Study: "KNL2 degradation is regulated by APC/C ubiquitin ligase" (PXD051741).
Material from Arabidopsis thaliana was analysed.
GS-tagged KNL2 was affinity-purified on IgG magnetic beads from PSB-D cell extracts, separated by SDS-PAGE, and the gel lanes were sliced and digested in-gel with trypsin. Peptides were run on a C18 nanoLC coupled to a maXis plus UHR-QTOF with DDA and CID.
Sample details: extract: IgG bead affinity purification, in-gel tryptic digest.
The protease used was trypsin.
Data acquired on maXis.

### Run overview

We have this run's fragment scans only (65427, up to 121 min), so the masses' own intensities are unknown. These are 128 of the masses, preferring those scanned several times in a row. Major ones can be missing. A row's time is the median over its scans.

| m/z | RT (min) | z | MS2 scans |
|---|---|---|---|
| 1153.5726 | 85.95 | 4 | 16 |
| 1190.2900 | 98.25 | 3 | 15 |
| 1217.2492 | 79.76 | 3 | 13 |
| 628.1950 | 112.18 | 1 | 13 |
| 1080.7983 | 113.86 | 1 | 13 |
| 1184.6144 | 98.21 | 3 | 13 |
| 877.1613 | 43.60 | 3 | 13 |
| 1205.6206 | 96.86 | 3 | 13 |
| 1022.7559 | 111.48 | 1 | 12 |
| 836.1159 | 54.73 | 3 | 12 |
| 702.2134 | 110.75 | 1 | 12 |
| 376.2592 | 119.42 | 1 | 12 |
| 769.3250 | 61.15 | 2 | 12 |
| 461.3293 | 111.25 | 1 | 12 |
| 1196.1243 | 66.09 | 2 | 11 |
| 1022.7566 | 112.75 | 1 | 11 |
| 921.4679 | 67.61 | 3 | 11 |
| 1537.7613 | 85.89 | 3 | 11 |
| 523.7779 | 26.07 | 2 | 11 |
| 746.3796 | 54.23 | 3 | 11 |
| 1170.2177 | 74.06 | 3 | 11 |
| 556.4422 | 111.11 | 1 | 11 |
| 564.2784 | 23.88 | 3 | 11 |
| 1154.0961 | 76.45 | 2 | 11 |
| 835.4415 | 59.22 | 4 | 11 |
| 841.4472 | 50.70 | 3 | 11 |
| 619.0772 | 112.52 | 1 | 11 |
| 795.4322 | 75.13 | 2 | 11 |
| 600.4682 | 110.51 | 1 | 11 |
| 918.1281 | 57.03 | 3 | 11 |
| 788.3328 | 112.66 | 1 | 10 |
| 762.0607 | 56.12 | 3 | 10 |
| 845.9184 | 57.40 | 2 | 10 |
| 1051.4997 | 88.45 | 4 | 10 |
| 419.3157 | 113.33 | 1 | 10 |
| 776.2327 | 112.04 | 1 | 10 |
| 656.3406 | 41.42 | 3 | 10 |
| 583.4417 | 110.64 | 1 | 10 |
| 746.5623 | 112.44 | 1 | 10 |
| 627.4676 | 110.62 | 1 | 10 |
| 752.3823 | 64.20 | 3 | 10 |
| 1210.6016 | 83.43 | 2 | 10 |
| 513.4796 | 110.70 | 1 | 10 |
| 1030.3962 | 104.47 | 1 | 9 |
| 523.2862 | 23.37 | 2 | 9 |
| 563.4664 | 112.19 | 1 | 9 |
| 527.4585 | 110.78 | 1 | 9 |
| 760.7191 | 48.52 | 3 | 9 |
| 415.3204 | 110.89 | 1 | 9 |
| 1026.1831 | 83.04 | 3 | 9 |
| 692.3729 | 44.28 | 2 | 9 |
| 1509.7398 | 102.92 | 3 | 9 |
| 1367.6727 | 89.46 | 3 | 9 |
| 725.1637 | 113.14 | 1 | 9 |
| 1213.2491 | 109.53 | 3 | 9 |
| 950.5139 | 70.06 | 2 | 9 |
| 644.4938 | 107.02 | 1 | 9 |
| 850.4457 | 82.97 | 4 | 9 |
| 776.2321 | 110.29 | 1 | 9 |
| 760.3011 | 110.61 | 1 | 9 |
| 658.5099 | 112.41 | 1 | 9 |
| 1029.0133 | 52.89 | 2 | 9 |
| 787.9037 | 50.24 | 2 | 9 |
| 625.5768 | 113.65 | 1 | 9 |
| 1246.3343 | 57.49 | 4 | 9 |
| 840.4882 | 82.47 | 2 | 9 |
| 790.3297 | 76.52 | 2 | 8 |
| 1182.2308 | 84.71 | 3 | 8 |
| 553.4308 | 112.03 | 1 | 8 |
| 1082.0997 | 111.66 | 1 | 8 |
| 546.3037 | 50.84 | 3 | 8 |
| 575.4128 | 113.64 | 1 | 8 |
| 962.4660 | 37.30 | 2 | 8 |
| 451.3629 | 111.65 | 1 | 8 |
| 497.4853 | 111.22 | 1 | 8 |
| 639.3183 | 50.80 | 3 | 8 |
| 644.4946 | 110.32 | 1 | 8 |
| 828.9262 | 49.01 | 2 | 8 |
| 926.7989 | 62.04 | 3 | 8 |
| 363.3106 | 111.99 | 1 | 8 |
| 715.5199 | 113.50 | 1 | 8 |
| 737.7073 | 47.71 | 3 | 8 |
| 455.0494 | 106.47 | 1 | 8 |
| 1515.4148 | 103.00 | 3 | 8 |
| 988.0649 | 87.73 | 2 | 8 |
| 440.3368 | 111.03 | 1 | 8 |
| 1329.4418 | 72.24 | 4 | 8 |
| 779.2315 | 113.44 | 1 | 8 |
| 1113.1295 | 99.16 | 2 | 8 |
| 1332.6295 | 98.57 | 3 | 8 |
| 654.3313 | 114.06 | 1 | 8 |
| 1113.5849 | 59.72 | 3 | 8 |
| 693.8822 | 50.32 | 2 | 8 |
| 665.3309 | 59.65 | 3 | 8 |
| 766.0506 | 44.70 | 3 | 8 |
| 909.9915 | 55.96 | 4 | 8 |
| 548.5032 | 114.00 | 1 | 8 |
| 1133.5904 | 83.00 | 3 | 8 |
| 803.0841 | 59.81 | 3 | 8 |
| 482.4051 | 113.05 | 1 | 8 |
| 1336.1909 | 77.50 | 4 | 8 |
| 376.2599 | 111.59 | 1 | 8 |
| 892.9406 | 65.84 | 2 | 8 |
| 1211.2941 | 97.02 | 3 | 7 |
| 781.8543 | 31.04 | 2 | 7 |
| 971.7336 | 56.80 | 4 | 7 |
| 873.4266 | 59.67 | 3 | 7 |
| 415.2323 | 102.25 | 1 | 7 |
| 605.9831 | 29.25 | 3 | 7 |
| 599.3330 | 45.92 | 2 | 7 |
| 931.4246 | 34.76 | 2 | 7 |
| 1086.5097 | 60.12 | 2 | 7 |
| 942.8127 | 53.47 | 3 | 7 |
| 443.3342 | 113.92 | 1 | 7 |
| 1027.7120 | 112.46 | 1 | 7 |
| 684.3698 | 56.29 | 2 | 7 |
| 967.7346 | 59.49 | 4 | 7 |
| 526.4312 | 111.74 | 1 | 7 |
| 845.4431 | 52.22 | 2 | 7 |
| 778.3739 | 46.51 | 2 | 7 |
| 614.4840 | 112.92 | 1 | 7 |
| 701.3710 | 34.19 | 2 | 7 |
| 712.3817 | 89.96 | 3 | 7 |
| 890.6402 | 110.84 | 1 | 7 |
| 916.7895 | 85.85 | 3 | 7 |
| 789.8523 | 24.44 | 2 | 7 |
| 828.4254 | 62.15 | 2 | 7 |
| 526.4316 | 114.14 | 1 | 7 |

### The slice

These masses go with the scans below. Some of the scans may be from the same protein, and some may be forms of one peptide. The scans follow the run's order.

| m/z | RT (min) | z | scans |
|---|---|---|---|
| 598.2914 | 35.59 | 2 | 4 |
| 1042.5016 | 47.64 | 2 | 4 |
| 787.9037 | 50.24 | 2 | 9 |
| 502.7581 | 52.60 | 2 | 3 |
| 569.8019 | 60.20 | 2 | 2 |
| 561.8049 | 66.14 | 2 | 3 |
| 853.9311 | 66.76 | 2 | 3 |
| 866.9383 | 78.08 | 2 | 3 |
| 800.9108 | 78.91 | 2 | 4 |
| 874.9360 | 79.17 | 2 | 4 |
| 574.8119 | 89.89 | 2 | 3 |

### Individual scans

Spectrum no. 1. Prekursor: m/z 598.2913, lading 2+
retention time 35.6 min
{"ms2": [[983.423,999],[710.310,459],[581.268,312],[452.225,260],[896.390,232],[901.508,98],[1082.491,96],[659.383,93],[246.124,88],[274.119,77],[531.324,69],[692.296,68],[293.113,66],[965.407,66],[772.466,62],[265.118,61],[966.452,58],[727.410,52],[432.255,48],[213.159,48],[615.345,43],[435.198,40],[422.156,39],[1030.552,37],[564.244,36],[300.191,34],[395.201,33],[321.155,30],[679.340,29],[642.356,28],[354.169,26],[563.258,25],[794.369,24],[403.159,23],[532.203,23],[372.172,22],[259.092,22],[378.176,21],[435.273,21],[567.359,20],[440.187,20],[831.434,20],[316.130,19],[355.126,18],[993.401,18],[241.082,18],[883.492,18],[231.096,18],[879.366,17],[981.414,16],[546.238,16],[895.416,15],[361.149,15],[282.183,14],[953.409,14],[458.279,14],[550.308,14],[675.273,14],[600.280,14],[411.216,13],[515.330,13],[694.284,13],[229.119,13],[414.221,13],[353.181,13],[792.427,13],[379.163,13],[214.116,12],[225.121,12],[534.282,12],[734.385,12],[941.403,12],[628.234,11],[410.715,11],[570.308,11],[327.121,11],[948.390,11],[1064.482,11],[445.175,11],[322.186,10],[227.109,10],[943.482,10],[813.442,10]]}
ID: LVSWEEGGYR (prob. 99%)
Protein: Long chain acyl-CoA synthetase 8 (LACS8, Q9SJD4)
Fragment matches:
y3 395.201
y4 452.225
y5 581.268
y6 710.310
y7 896.390
y8 983.423
y9 1082.491
b2 213.159
b3 300.191
y2-NH3 321.155
y3-NH3 378.176
y4-NH3 435.198
y5-H2O 563.258
y5-NH3 564.244
y6-H2O 692.296
y7-NH3 879.366
y7-NH3²⁺ 440.187
y8-H2O 965.407
y9-H2O 1064.482
b3-H2O 282.183
EE-CO internal 231.096
EE-H2O internal 241.082
SW-CO internal 246.124
EE internal 259.092
SW internal 274.119
WE internal 316.130
SWE internal 403.159
WEE internal 445.175
SWEE internal 532.203
Further peaks fit a co-eluting peptide: YEELQVTVGR [z=2] - b2 293.113, b3 422.156, y4 432.255, y5 531.324, y6 659.383, y7 772.466, y8 901.508, y9 1030.552

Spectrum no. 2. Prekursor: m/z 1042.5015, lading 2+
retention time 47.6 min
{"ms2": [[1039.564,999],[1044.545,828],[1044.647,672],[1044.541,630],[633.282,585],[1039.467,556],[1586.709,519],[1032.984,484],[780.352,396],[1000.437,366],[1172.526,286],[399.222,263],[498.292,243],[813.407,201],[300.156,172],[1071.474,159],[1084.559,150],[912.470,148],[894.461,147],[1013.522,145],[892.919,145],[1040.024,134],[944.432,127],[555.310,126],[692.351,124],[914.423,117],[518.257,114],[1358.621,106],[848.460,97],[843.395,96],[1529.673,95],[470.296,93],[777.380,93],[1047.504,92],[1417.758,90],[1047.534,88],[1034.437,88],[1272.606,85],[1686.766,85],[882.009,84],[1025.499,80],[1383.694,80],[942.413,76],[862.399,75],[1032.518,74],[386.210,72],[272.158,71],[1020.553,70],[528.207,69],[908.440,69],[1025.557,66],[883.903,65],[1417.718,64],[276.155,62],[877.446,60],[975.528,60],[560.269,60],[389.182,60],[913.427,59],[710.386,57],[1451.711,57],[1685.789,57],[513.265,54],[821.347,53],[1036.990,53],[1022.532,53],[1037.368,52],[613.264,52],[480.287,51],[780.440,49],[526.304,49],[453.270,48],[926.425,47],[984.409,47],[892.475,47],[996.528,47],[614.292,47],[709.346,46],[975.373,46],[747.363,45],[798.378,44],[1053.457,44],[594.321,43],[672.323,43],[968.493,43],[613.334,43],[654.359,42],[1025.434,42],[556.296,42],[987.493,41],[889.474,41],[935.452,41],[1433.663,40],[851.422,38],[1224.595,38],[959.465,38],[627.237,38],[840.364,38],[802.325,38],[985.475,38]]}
ID: GEIVVGGNSVTAGYFN(+0.98)NQEK (prob. 95%)
Protein: Long chain acyl-CoA synthetase 8 (LACS8, Q9SJD4)
Fragment matches:
y2 276.155
y4 518.257
y5 633.282
y6 780.352
y8 1000.437
y9 1071.474
y10 1172.526
y12 1358.621
y14 1529.673
y15 1586.709
y16 1685.789
y16²⁺ 843.395
y17²⁺ 892.919
b3 300.156
b4 399.222
b5 498.292
b6 555.310
b9 813.407
b10 912.470
b11 1013.522
b12 1084.559
b15 1451.711
y9-H2O 1053.457
b5-H2O 480.287
b7-H2O 594.321
b8-NH3 709.346
b10-H2O 894.461
a3 272.158
a5 470.296

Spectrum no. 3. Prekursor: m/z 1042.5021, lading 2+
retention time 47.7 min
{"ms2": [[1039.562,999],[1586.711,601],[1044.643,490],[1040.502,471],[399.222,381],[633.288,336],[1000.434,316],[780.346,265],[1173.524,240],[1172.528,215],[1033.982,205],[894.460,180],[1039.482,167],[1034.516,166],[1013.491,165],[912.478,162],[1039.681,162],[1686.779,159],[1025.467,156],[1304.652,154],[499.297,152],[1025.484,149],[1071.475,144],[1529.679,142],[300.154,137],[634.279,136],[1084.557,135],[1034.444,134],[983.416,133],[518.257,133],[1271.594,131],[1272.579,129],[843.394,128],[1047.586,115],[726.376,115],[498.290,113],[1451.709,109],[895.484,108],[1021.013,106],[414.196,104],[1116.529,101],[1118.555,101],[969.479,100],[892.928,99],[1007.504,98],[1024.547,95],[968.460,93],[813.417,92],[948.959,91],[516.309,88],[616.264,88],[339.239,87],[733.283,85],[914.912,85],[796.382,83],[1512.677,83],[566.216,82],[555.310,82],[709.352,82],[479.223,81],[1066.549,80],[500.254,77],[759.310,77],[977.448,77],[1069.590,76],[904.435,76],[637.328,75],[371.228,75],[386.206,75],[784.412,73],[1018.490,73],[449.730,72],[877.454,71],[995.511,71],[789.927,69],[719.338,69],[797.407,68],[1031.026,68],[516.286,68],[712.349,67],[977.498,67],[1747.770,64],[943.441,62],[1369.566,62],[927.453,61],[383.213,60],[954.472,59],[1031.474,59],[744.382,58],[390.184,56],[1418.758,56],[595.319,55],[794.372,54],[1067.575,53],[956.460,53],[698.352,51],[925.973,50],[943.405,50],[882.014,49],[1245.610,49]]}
The same precursor as scan 2 and at about the same time. The peaks in common include that scan's y6, y8, y9, y10, y14, y15, y16²⁺ and y17²⁺.
ID: GEIVVGGNSVTAGYFN(+0.98)NQEK (prob. 95%)
Protein: Long chain acyl-CoA synthetase 8 (LACS8, Q9SJD4)
Fragment matches:
y4 518.257
y5 633.288
y6 780.346
y7 943.405
y8 1000.434
y9 1071.475
y10 1172.528
y11 1271.594
y14 1529.679
y15 1586.711
y16²⁺ 843.394
y17²⁺ 892.928
b3 300.154
b4 399.222
b5 498.290
b6 555.310
b8 726.376
b9 813.417
b10 912.478
b12 1084.557
b14 1304.652
b15 1451.709
y3-H2O 386.206
y4-H2O 500.254
y5-NH3 616.264
y8-NH3 983.416
y14-NH3 1512.677
b8-NH3 709.352
b9-NH3 796.382
b10-H2O 894.460
b11-H2O 995.511
b12-H2O 1066.549
a4 371.228
precursor-NH3²⁺ 1033.982
y10 isotope 1173.524

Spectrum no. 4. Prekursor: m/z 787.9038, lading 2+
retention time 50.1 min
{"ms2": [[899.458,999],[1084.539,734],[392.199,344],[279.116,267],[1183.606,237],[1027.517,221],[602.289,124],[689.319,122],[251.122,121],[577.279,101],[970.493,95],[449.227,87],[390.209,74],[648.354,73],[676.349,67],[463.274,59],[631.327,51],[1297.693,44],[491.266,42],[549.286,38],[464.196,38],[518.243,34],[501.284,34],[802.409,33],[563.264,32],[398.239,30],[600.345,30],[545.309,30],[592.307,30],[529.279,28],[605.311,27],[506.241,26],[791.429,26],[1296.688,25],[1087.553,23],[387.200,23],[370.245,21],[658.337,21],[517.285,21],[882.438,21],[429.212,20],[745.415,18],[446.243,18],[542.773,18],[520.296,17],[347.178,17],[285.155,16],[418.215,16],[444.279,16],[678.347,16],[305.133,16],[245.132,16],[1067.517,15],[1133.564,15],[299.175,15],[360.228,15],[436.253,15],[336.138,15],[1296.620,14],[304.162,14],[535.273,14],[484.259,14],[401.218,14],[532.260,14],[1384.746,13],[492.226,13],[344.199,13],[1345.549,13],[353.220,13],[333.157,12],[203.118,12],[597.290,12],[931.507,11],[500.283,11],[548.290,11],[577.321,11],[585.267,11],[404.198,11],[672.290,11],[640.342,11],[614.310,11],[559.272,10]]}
ID: FMLVGGAPLSPDSQR (prob. 99%)
Protein: Long chain acyl-CoA synthetase 8 (LACS8, Q9SJD4)
Fragment matches:
y3 390.209
y5 602.289
y6 689.319
y7 802.409
y8 899.458
y9 970.493
y10 1027.517
y11 1084.539
y11²⁺ 542.773
y12 1183.606
y12²⁺ 592.307
y13 1296.688
b2 279.116
b3 392.199
b4 491.266
b5 548.290
b6 605.311
b7 676.349
y5-NH3 585.267
y6-NH3 672.290
y8-NH3 882.438
y11-NH3 1067.517
y13-NH3²⁺ 640.342
b7-H2O 658.337
a2 251.122
a4 463.274
a5 520.296
a7 648.354
ML internal 245.132
VGGA internal 285.155
MLV internal 344.199
PLSPDS internal 597.290

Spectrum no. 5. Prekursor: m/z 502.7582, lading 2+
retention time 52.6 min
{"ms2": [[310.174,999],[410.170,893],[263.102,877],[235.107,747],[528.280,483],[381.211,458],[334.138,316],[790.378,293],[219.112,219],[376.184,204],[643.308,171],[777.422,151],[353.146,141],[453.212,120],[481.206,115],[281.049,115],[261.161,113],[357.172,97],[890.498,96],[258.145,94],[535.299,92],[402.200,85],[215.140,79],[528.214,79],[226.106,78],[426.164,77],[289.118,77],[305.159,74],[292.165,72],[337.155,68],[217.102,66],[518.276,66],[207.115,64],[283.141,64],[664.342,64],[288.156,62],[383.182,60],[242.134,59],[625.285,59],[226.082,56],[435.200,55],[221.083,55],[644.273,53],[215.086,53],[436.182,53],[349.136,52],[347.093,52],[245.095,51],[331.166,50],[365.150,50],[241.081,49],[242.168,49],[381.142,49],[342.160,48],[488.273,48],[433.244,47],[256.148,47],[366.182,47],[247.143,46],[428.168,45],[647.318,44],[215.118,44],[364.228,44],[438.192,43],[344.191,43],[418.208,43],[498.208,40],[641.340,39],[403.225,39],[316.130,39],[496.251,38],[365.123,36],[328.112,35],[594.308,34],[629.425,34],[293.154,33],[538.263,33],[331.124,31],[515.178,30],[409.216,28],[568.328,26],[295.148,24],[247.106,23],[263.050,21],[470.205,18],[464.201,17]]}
ID: TLFDFAYK (prob. 99%)
Protein: Long chain acyl-CoA synthetase 8 (LACS8, Q9SJD4)
Fragment matches:
y2 310.174
y3 381.211
y4 528.280
y5 643.308
y6 790.378
b2 215.140
y2-H2O 292.165
y2-NH3 293.154
b3-H2O 344.191
DFA internal 334.138
LFD internal 376.184
FDF internal 410.170
FDFA internal 481.206

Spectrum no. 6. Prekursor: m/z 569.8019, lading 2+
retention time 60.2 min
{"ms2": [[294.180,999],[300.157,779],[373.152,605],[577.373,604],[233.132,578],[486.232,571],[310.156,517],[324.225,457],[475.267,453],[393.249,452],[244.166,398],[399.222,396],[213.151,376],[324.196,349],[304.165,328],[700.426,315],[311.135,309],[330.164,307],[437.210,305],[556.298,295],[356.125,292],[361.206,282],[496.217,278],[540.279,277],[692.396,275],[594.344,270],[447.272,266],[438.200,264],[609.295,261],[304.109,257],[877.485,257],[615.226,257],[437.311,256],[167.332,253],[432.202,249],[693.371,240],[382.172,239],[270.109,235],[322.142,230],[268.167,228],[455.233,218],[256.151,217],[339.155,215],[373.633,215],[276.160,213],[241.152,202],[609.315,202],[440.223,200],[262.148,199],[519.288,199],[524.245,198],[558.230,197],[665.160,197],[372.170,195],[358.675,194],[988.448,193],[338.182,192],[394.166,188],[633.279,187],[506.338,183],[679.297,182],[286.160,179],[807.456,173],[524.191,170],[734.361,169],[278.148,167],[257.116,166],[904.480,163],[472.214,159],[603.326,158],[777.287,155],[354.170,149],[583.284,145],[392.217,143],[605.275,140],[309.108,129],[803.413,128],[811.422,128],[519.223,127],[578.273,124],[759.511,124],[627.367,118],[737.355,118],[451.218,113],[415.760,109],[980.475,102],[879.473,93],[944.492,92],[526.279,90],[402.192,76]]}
ID: M(+15.99)LWDALVFK (prob. 90%)
Protein: Long chain acyl-CoA synthetase 8 (LACS8, Q9SJD4)
Fragment matches:
y2 294.180
y3 393.249
y4 506.338
y5 577.373
y6 692.396
b5 633.279
a2 233.132
a5 605.275

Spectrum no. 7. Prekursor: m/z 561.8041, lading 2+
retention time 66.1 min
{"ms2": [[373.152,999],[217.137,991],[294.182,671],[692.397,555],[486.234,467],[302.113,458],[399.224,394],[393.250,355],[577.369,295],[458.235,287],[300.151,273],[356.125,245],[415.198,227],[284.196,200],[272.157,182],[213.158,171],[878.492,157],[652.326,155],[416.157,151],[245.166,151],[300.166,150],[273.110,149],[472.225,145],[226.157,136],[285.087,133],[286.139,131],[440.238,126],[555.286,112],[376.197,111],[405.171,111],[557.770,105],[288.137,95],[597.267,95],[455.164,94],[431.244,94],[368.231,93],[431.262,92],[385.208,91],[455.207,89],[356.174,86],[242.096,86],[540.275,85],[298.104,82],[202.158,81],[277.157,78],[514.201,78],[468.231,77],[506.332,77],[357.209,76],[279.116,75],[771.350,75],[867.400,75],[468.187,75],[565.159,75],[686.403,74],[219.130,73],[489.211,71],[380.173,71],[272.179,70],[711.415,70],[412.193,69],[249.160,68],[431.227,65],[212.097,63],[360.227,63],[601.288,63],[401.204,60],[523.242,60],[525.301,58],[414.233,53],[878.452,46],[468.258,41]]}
Against scan 6, this peptide measures about 16.00 Da lighter. Shared peaks include that scan's y2, y3, y4, y5 and y6.
ID: MLWDALVFK (prob. 99%)
Protein: Long chain acyl-CoA synthetase 8 (LACS8, Q9SJD4)
Fragment matches:
y2 294.182
y3 393.250
y4 506.332
y5 577.369
y6 692.397
y2-NH3 277.157
y7-NH3²⁺ 431.227
a2 217.137
ALV internal 284.196
LVF internal 360.227
WDA internal 373.152
DALV internal 399.224
LWD internal 415.198
ALVF internal 431.262
LWDA internal 486.234

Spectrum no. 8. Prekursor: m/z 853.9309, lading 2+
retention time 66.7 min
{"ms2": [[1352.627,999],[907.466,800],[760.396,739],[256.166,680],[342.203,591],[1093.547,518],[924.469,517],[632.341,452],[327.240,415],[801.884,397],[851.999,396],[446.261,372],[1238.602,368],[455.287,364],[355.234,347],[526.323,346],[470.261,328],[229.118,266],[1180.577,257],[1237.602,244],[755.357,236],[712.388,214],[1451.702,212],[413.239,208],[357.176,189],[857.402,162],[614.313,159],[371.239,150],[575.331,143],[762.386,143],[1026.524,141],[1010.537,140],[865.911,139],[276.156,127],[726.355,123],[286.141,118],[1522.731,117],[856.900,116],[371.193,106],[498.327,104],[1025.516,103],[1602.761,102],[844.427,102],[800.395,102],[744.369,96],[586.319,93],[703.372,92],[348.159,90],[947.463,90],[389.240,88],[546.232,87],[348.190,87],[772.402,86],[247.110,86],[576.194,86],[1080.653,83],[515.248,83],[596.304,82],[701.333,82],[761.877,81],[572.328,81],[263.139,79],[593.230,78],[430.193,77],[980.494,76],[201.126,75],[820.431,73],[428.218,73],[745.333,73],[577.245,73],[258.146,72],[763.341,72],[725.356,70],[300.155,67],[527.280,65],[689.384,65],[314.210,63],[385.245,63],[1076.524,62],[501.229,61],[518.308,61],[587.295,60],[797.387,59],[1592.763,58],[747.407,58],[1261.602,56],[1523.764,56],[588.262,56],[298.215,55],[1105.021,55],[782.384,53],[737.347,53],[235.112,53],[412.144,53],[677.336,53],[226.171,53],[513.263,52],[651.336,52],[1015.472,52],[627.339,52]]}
ID: LAAVDGSWFGAWGLEK (prob. 99%)
Protein: Long chain acyl-CoA synthetase 8 (LACS8, Q9SJD4)
Fragment matches:
y2 276.156
y3 389.240
y4 446.261
y5 632.341
y6 703.372
y7 760.396
y8 907.466
y9 1093.547
y10 1180.577
y11 1237.602
y12 1352.627
y13 1451.702
y13²⁺ 726.355
y14 1522.731
y14²⁺ 761.877
y15²⁺ 797.387
b3 256.166
b4 355.234
b5 470.261
b6 527.280
b7 614.313
b8 800.395
b9 947.463
b12 1261.602
y2-H2O 258.146
y9-NH3 1076.524
b7-H2O 596.304
b8-H2O 782.384
a4 327.240
a7 586.319
a8 772.402
AVD internal 286.141
GLE internal 300.155
AAVD internal 357.176
y14²⁺ isotope 762.386
y11 isotope 1238.602

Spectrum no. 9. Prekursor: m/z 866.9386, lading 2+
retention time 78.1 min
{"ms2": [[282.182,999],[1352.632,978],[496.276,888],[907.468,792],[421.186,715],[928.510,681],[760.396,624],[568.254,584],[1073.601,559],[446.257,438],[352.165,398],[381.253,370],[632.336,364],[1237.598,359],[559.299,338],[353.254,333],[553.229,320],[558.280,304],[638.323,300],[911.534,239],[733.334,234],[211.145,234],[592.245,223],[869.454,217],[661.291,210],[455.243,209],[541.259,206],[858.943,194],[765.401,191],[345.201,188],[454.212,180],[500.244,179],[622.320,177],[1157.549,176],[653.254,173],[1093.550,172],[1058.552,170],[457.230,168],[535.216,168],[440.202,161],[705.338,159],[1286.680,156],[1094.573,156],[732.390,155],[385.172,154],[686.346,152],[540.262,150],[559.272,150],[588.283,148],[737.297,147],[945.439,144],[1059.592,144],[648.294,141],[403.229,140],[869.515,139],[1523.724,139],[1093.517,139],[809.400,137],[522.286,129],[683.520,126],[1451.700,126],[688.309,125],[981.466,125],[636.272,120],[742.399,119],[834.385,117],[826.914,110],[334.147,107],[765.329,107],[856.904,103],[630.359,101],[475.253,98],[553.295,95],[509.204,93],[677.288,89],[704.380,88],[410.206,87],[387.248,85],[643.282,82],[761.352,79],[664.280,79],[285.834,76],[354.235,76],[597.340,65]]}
Relative to scan 8, this peptide measures about 26.02 Da heavier. Recurring here: scan 8's y4, y5, y7, y8, y9, y11, y12 and y13. Moved by the same mass: that scan's b3 to 282.182, b4 to 381.253, b5 to 496.276, b6 to 553.295.
ID: (+26.02)-LAAVDGSWFGAWGLEK (prob. 90%)
Protein: Long chain acyl-CoA synthetase 8 (LACS8, Q9SJD4)
Fragment matches:
y4 446.257
y5 632.336
y7 760.396
y8 907.468
y9 1093.550
y11 1237.598
y12 1352.632
y13 1451.700
b2 211.145
b3 282.182
b4 381.253
b5 496.276
b6 553.295
y6-NH3 686.346
y7-H2O 742.399
b7-H2O 622.320
a4 353.254
SWF internal 421.186

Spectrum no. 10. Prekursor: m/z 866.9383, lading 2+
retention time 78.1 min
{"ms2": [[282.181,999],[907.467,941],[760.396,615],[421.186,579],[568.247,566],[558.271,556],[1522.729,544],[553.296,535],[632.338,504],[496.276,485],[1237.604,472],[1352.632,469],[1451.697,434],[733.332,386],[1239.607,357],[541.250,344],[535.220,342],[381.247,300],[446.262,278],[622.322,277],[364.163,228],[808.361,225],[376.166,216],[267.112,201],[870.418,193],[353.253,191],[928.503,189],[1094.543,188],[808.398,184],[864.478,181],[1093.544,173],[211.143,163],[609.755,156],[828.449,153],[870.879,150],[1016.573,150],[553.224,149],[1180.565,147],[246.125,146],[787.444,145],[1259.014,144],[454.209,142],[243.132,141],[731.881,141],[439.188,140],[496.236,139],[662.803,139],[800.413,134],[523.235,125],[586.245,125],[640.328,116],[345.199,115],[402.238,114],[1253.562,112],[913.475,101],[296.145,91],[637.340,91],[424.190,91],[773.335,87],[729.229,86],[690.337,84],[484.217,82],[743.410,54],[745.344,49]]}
Same precursor as scan 9 and at about the same time. Recurring here: scan 9's y4, y5, y7, y8, y9, y11, y12 and y13.
ID: (+26.02)-LAAVDGSWFGAWGLEK (prob. 85%)
Protein: Long chain acyl-CoA synthetase 8 (LACS8, Q9SJD4)
Fragment matches:
y4 446.262
y5 632.338
y7 760.396
y8 907.467
y9 1093.544
y10 1180.565
y11 1237.604
y12 1352.632
y13 1451.697
y14 1522.729
b2 211.143
b3 282.181
b4 381.247
b5 496.276
b6 553.296
b7 640.328
b7-H2O 622.322
b8-H2O 808.398
a4 353.253
LE internal 243.132
SWF internal 421.186
y9 isotope 1094.543

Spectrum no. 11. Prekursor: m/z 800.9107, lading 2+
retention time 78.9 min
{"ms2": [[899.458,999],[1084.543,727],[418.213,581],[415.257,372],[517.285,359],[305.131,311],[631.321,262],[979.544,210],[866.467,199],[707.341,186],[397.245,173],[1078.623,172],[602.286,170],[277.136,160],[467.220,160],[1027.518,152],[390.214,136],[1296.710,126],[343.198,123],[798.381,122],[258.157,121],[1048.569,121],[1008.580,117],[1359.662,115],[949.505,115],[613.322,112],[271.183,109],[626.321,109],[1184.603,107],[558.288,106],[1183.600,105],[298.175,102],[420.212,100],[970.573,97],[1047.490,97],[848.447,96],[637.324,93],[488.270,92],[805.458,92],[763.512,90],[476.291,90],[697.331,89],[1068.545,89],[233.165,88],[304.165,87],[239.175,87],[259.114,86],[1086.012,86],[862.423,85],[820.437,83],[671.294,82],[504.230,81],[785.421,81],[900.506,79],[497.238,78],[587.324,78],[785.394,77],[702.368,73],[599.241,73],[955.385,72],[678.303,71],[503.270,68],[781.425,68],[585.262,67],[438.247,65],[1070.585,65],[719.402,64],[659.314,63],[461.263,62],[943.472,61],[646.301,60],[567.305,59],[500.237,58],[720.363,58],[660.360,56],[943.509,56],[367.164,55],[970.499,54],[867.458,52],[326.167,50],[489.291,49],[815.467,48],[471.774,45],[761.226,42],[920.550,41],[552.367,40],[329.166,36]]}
Compared with scan 4, this peptide measures about 26.01 Da heavier. Recurring here: that scan's y3, y5, y8, y9, y10, y11, y12 and y13. Shifted by that mass: scan 4's b2 to 305.131, b3 to 418.213, b4 to 517.285, b6 to 631.321, b7 to 702.368.
ID: (+26.02)-FMLVGGAPLSPDSQR (prob. 90%)
Protein: Long chain acyl-CoA synthetase 8 (LACS8, Q9SJD4)
Fragment matches:
y3 390.214
y5 602.286
y8 899.458
y9 970.499
y10 1027.518
y11 1084.543
y12 1183.600
y13 1296.710
b2 305.131
b3 418.213
b4 517.285
b6 631.321
b7 702.368
y5-NH3 585.262
y7-NH3 785.394
b6-H2O 613.322
a2 277.136
a4 489.291
PLS internal 298.175
y12 isotope 1184.603

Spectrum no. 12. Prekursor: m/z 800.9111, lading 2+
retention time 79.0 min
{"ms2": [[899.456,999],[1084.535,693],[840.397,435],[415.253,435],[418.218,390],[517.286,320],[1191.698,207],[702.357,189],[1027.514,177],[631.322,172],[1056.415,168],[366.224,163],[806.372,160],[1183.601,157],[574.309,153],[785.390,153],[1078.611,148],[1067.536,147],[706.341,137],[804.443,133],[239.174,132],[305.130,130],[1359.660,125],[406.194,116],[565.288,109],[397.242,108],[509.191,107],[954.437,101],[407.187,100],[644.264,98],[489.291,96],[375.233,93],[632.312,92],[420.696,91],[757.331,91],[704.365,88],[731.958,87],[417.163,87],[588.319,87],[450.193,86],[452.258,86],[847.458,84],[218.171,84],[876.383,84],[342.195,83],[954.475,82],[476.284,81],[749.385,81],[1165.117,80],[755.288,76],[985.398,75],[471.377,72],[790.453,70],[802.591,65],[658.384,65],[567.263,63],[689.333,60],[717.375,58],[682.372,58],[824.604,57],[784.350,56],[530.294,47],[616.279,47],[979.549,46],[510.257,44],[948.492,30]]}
Same precursor as scan 11 and at about the same time. Shared peaks include that scan's b3, b4, b6, b7, y8, y10, y11 and y12.
ID: (+26.02)-FMLVGGAPLSPDSQR (prob. 90%)
Protein: Long chain acyl-CoA synthetase 8 (LACS8, Q9SJD4)
Fragment matches:
y6 689.333
y8 899.456
y10 1027.514
y11 1084.535
y12 1183.601
b2 305.130
b3 418.218
b4 517.286
b5 574.309
b6 631.322
b7 702.357
y7-NH3 785.390
a4 489.291
PLSPD internal 510.257

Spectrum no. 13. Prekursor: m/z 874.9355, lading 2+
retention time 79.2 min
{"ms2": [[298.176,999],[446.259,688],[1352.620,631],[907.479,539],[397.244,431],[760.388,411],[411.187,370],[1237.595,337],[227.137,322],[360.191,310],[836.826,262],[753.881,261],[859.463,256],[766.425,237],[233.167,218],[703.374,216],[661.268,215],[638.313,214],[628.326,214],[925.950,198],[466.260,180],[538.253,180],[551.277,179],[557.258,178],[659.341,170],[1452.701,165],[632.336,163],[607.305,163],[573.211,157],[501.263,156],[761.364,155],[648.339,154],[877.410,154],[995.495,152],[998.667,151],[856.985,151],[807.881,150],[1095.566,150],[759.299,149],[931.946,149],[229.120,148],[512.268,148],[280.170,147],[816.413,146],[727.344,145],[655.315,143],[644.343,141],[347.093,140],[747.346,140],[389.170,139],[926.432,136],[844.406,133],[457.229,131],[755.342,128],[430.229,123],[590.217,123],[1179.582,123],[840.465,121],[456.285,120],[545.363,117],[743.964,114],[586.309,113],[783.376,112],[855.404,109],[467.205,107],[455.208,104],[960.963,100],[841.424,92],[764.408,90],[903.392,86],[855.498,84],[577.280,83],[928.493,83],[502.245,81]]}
Compared with scan 8, this peptide measures about 42.01 Da heavier. The peaks in common include scan 8's y4, y5, y6, y7, y11 and y12. Moved by the same mass: that scan's b3 to 298.176, b4 to 397.244, b5 to 512.268.
ID: (+42.01)-LAAVDGSWFGAWGLEK (prob. 90%)
Protein: Long chain acyl-CoA synthetase 8 (LACS8, Q9SJD4)
Fragment matches:
y4 446.259
y5 632.336
y6 703.374
y7 760.388
y11 1237.595
y12 1352.620
b2 227.137
b3 298.176
b4 397.244
b5 512.268
b6-H2O 551.277
b7-H2O 638.313

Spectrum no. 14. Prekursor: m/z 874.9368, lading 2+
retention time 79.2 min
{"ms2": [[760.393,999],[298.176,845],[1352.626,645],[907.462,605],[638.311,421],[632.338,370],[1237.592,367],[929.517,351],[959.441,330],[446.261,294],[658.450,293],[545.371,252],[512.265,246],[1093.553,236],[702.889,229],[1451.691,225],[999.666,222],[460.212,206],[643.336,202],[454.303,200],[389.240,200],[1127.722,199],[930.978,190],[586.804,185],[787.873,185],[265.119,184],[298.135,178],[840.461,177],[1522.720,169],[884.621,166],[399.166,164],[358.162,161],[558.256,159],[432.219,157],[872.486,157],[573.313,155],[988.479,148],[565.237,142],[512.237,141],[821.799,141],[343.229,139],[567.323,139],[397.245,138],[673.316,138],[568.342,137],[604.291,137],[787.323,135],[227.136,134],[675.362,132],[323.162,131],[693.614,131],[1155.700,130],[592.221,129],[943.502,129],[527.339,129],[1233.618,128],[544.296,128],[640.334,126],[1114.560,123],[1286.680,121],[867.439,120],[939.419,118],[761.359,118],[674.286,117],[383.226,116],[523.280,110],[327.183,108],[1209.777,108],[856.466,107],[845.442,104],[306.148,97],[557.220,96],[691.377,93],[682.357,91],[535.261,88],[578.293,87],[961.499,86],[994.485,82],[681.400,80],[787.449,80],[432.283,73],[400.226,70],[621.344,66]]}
Same precursor as scan 13 and at about the same time. Recurring here: scan 13's b3, b4, b5, y4, y5, y7, y11 and y12.
ID: (+42.01)-LAAVDGSWFGAWGLEK (prob. 85%)
Protein: Long chain acyl-CoA synthetase 8 (LACS8, Q9SJD4)
Fragment matches:
y3 389.240
y4 446.261
y5 632.338
y7 760.393
y8 907.462
y9 1093.553
y11 1237.592
y12 1352.626
y13 1451.691
y14 1522.720
b2 227.136
b3 298.176
b4 397.245
b5 512.265
b7-H2O 638.311

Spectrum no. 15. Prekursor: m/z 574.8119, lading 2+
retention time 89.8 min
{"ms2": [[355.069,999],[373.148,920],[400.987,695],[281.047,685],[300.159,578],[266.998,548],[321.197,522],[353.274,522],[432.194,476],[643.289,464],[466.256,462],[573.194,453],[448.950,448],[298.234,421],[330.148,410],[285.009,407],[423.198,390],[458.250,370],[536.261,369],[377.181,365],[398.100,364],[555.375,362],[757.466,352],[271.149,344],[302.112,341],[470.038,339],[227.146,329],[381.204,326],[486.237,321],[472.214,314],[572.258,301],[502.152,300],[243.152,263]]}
ID: (+26.02)-MLWDALVFK (prob. 30%)
Protein: Long chain acyl-CoA synthetase 8 (LACS8, Q9SJD4), if the peptide is right
Fragment matches:
b2 271.149
b4 572.258
b5 643.289
a2 243.152

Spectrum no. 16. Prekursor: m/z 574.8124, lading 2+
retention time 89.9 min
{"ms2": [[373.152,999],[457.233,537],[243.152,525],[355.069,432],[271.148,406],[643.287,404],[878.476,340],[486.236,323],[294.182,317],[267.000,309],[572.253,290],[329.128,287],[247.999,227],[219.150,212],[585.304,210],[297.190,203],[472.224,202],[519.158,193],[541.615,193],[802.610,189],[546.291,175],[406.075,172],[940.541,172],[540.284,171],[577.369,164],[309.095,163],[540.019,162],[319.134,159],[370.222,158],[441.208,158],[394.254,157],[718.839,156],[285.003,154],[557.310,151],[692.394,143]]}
Compared with scan 7, the neutral mass is about 26.02 Da heavier. The peaks in common include that scan's y2, y5 and y6.
ID: (+26.02)-MLWDALVFK (prob. 90%)
Protein: Long chain acyl-CoA synthetase 8 (LACS8, Q9SJD4)
Fragment matches:
y2 294.182
y5 577.369
y6 692.394
y7 878.476
b2 271.148
b3 457.233
b4 572.253
b5 643.287
a2 243.152
WDA internal 373.152
LWDA internal 486.236

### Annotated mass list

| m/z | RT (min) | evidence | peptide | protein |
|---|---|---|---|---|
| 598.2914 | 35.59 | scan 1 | LVSWEEGGYR | LACS8 |
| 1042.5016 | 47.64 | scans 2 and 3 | GEIVVGGNSVTAGYFN(+0.98)NQEK | LACS8 |
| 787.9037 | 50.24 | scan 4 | FMLVGGAPLSPDSQR | LACS8 |
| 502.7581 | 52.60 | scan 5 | TLFDFAYK | LACS8 |
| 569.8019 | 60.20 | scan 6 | M(+15.99)LWDALVFK | LACS8 |
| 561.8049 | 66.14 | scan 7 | MLWDALVFK | LACS8 |
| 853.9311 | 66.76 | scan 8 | LAAVDGSWFGAWGLEK | LACS8 |
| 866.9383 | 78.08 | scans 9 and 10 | (+26.02)-LAAVDGSWFGAWGLEK | LACS8 |
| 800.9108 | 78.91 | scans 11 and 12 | (+26.02)-FMLVGGAPLSPDSQR | LACS8 |
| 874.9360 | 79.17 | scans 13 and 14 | (+42.01)-LAAVDGSWFGAWGLEK | LACS8 |
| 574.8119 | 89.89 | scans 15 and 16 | (+26.02)-MLWDALVFK | LACS8 |

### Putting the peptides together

- Scans 1, 2, 3, 4, 5, 6, 7, 8, 9, 10, 11, 12, 13, 14 and 16: 6 peptides of Long chain acyl-CoA synthetase 8 (LACS8, Q9SJD4). These scans cover residues 402-409, 412-436, 448-462, 509-518 and 527-546 of its 720 residues. Scan 15 may belong here too.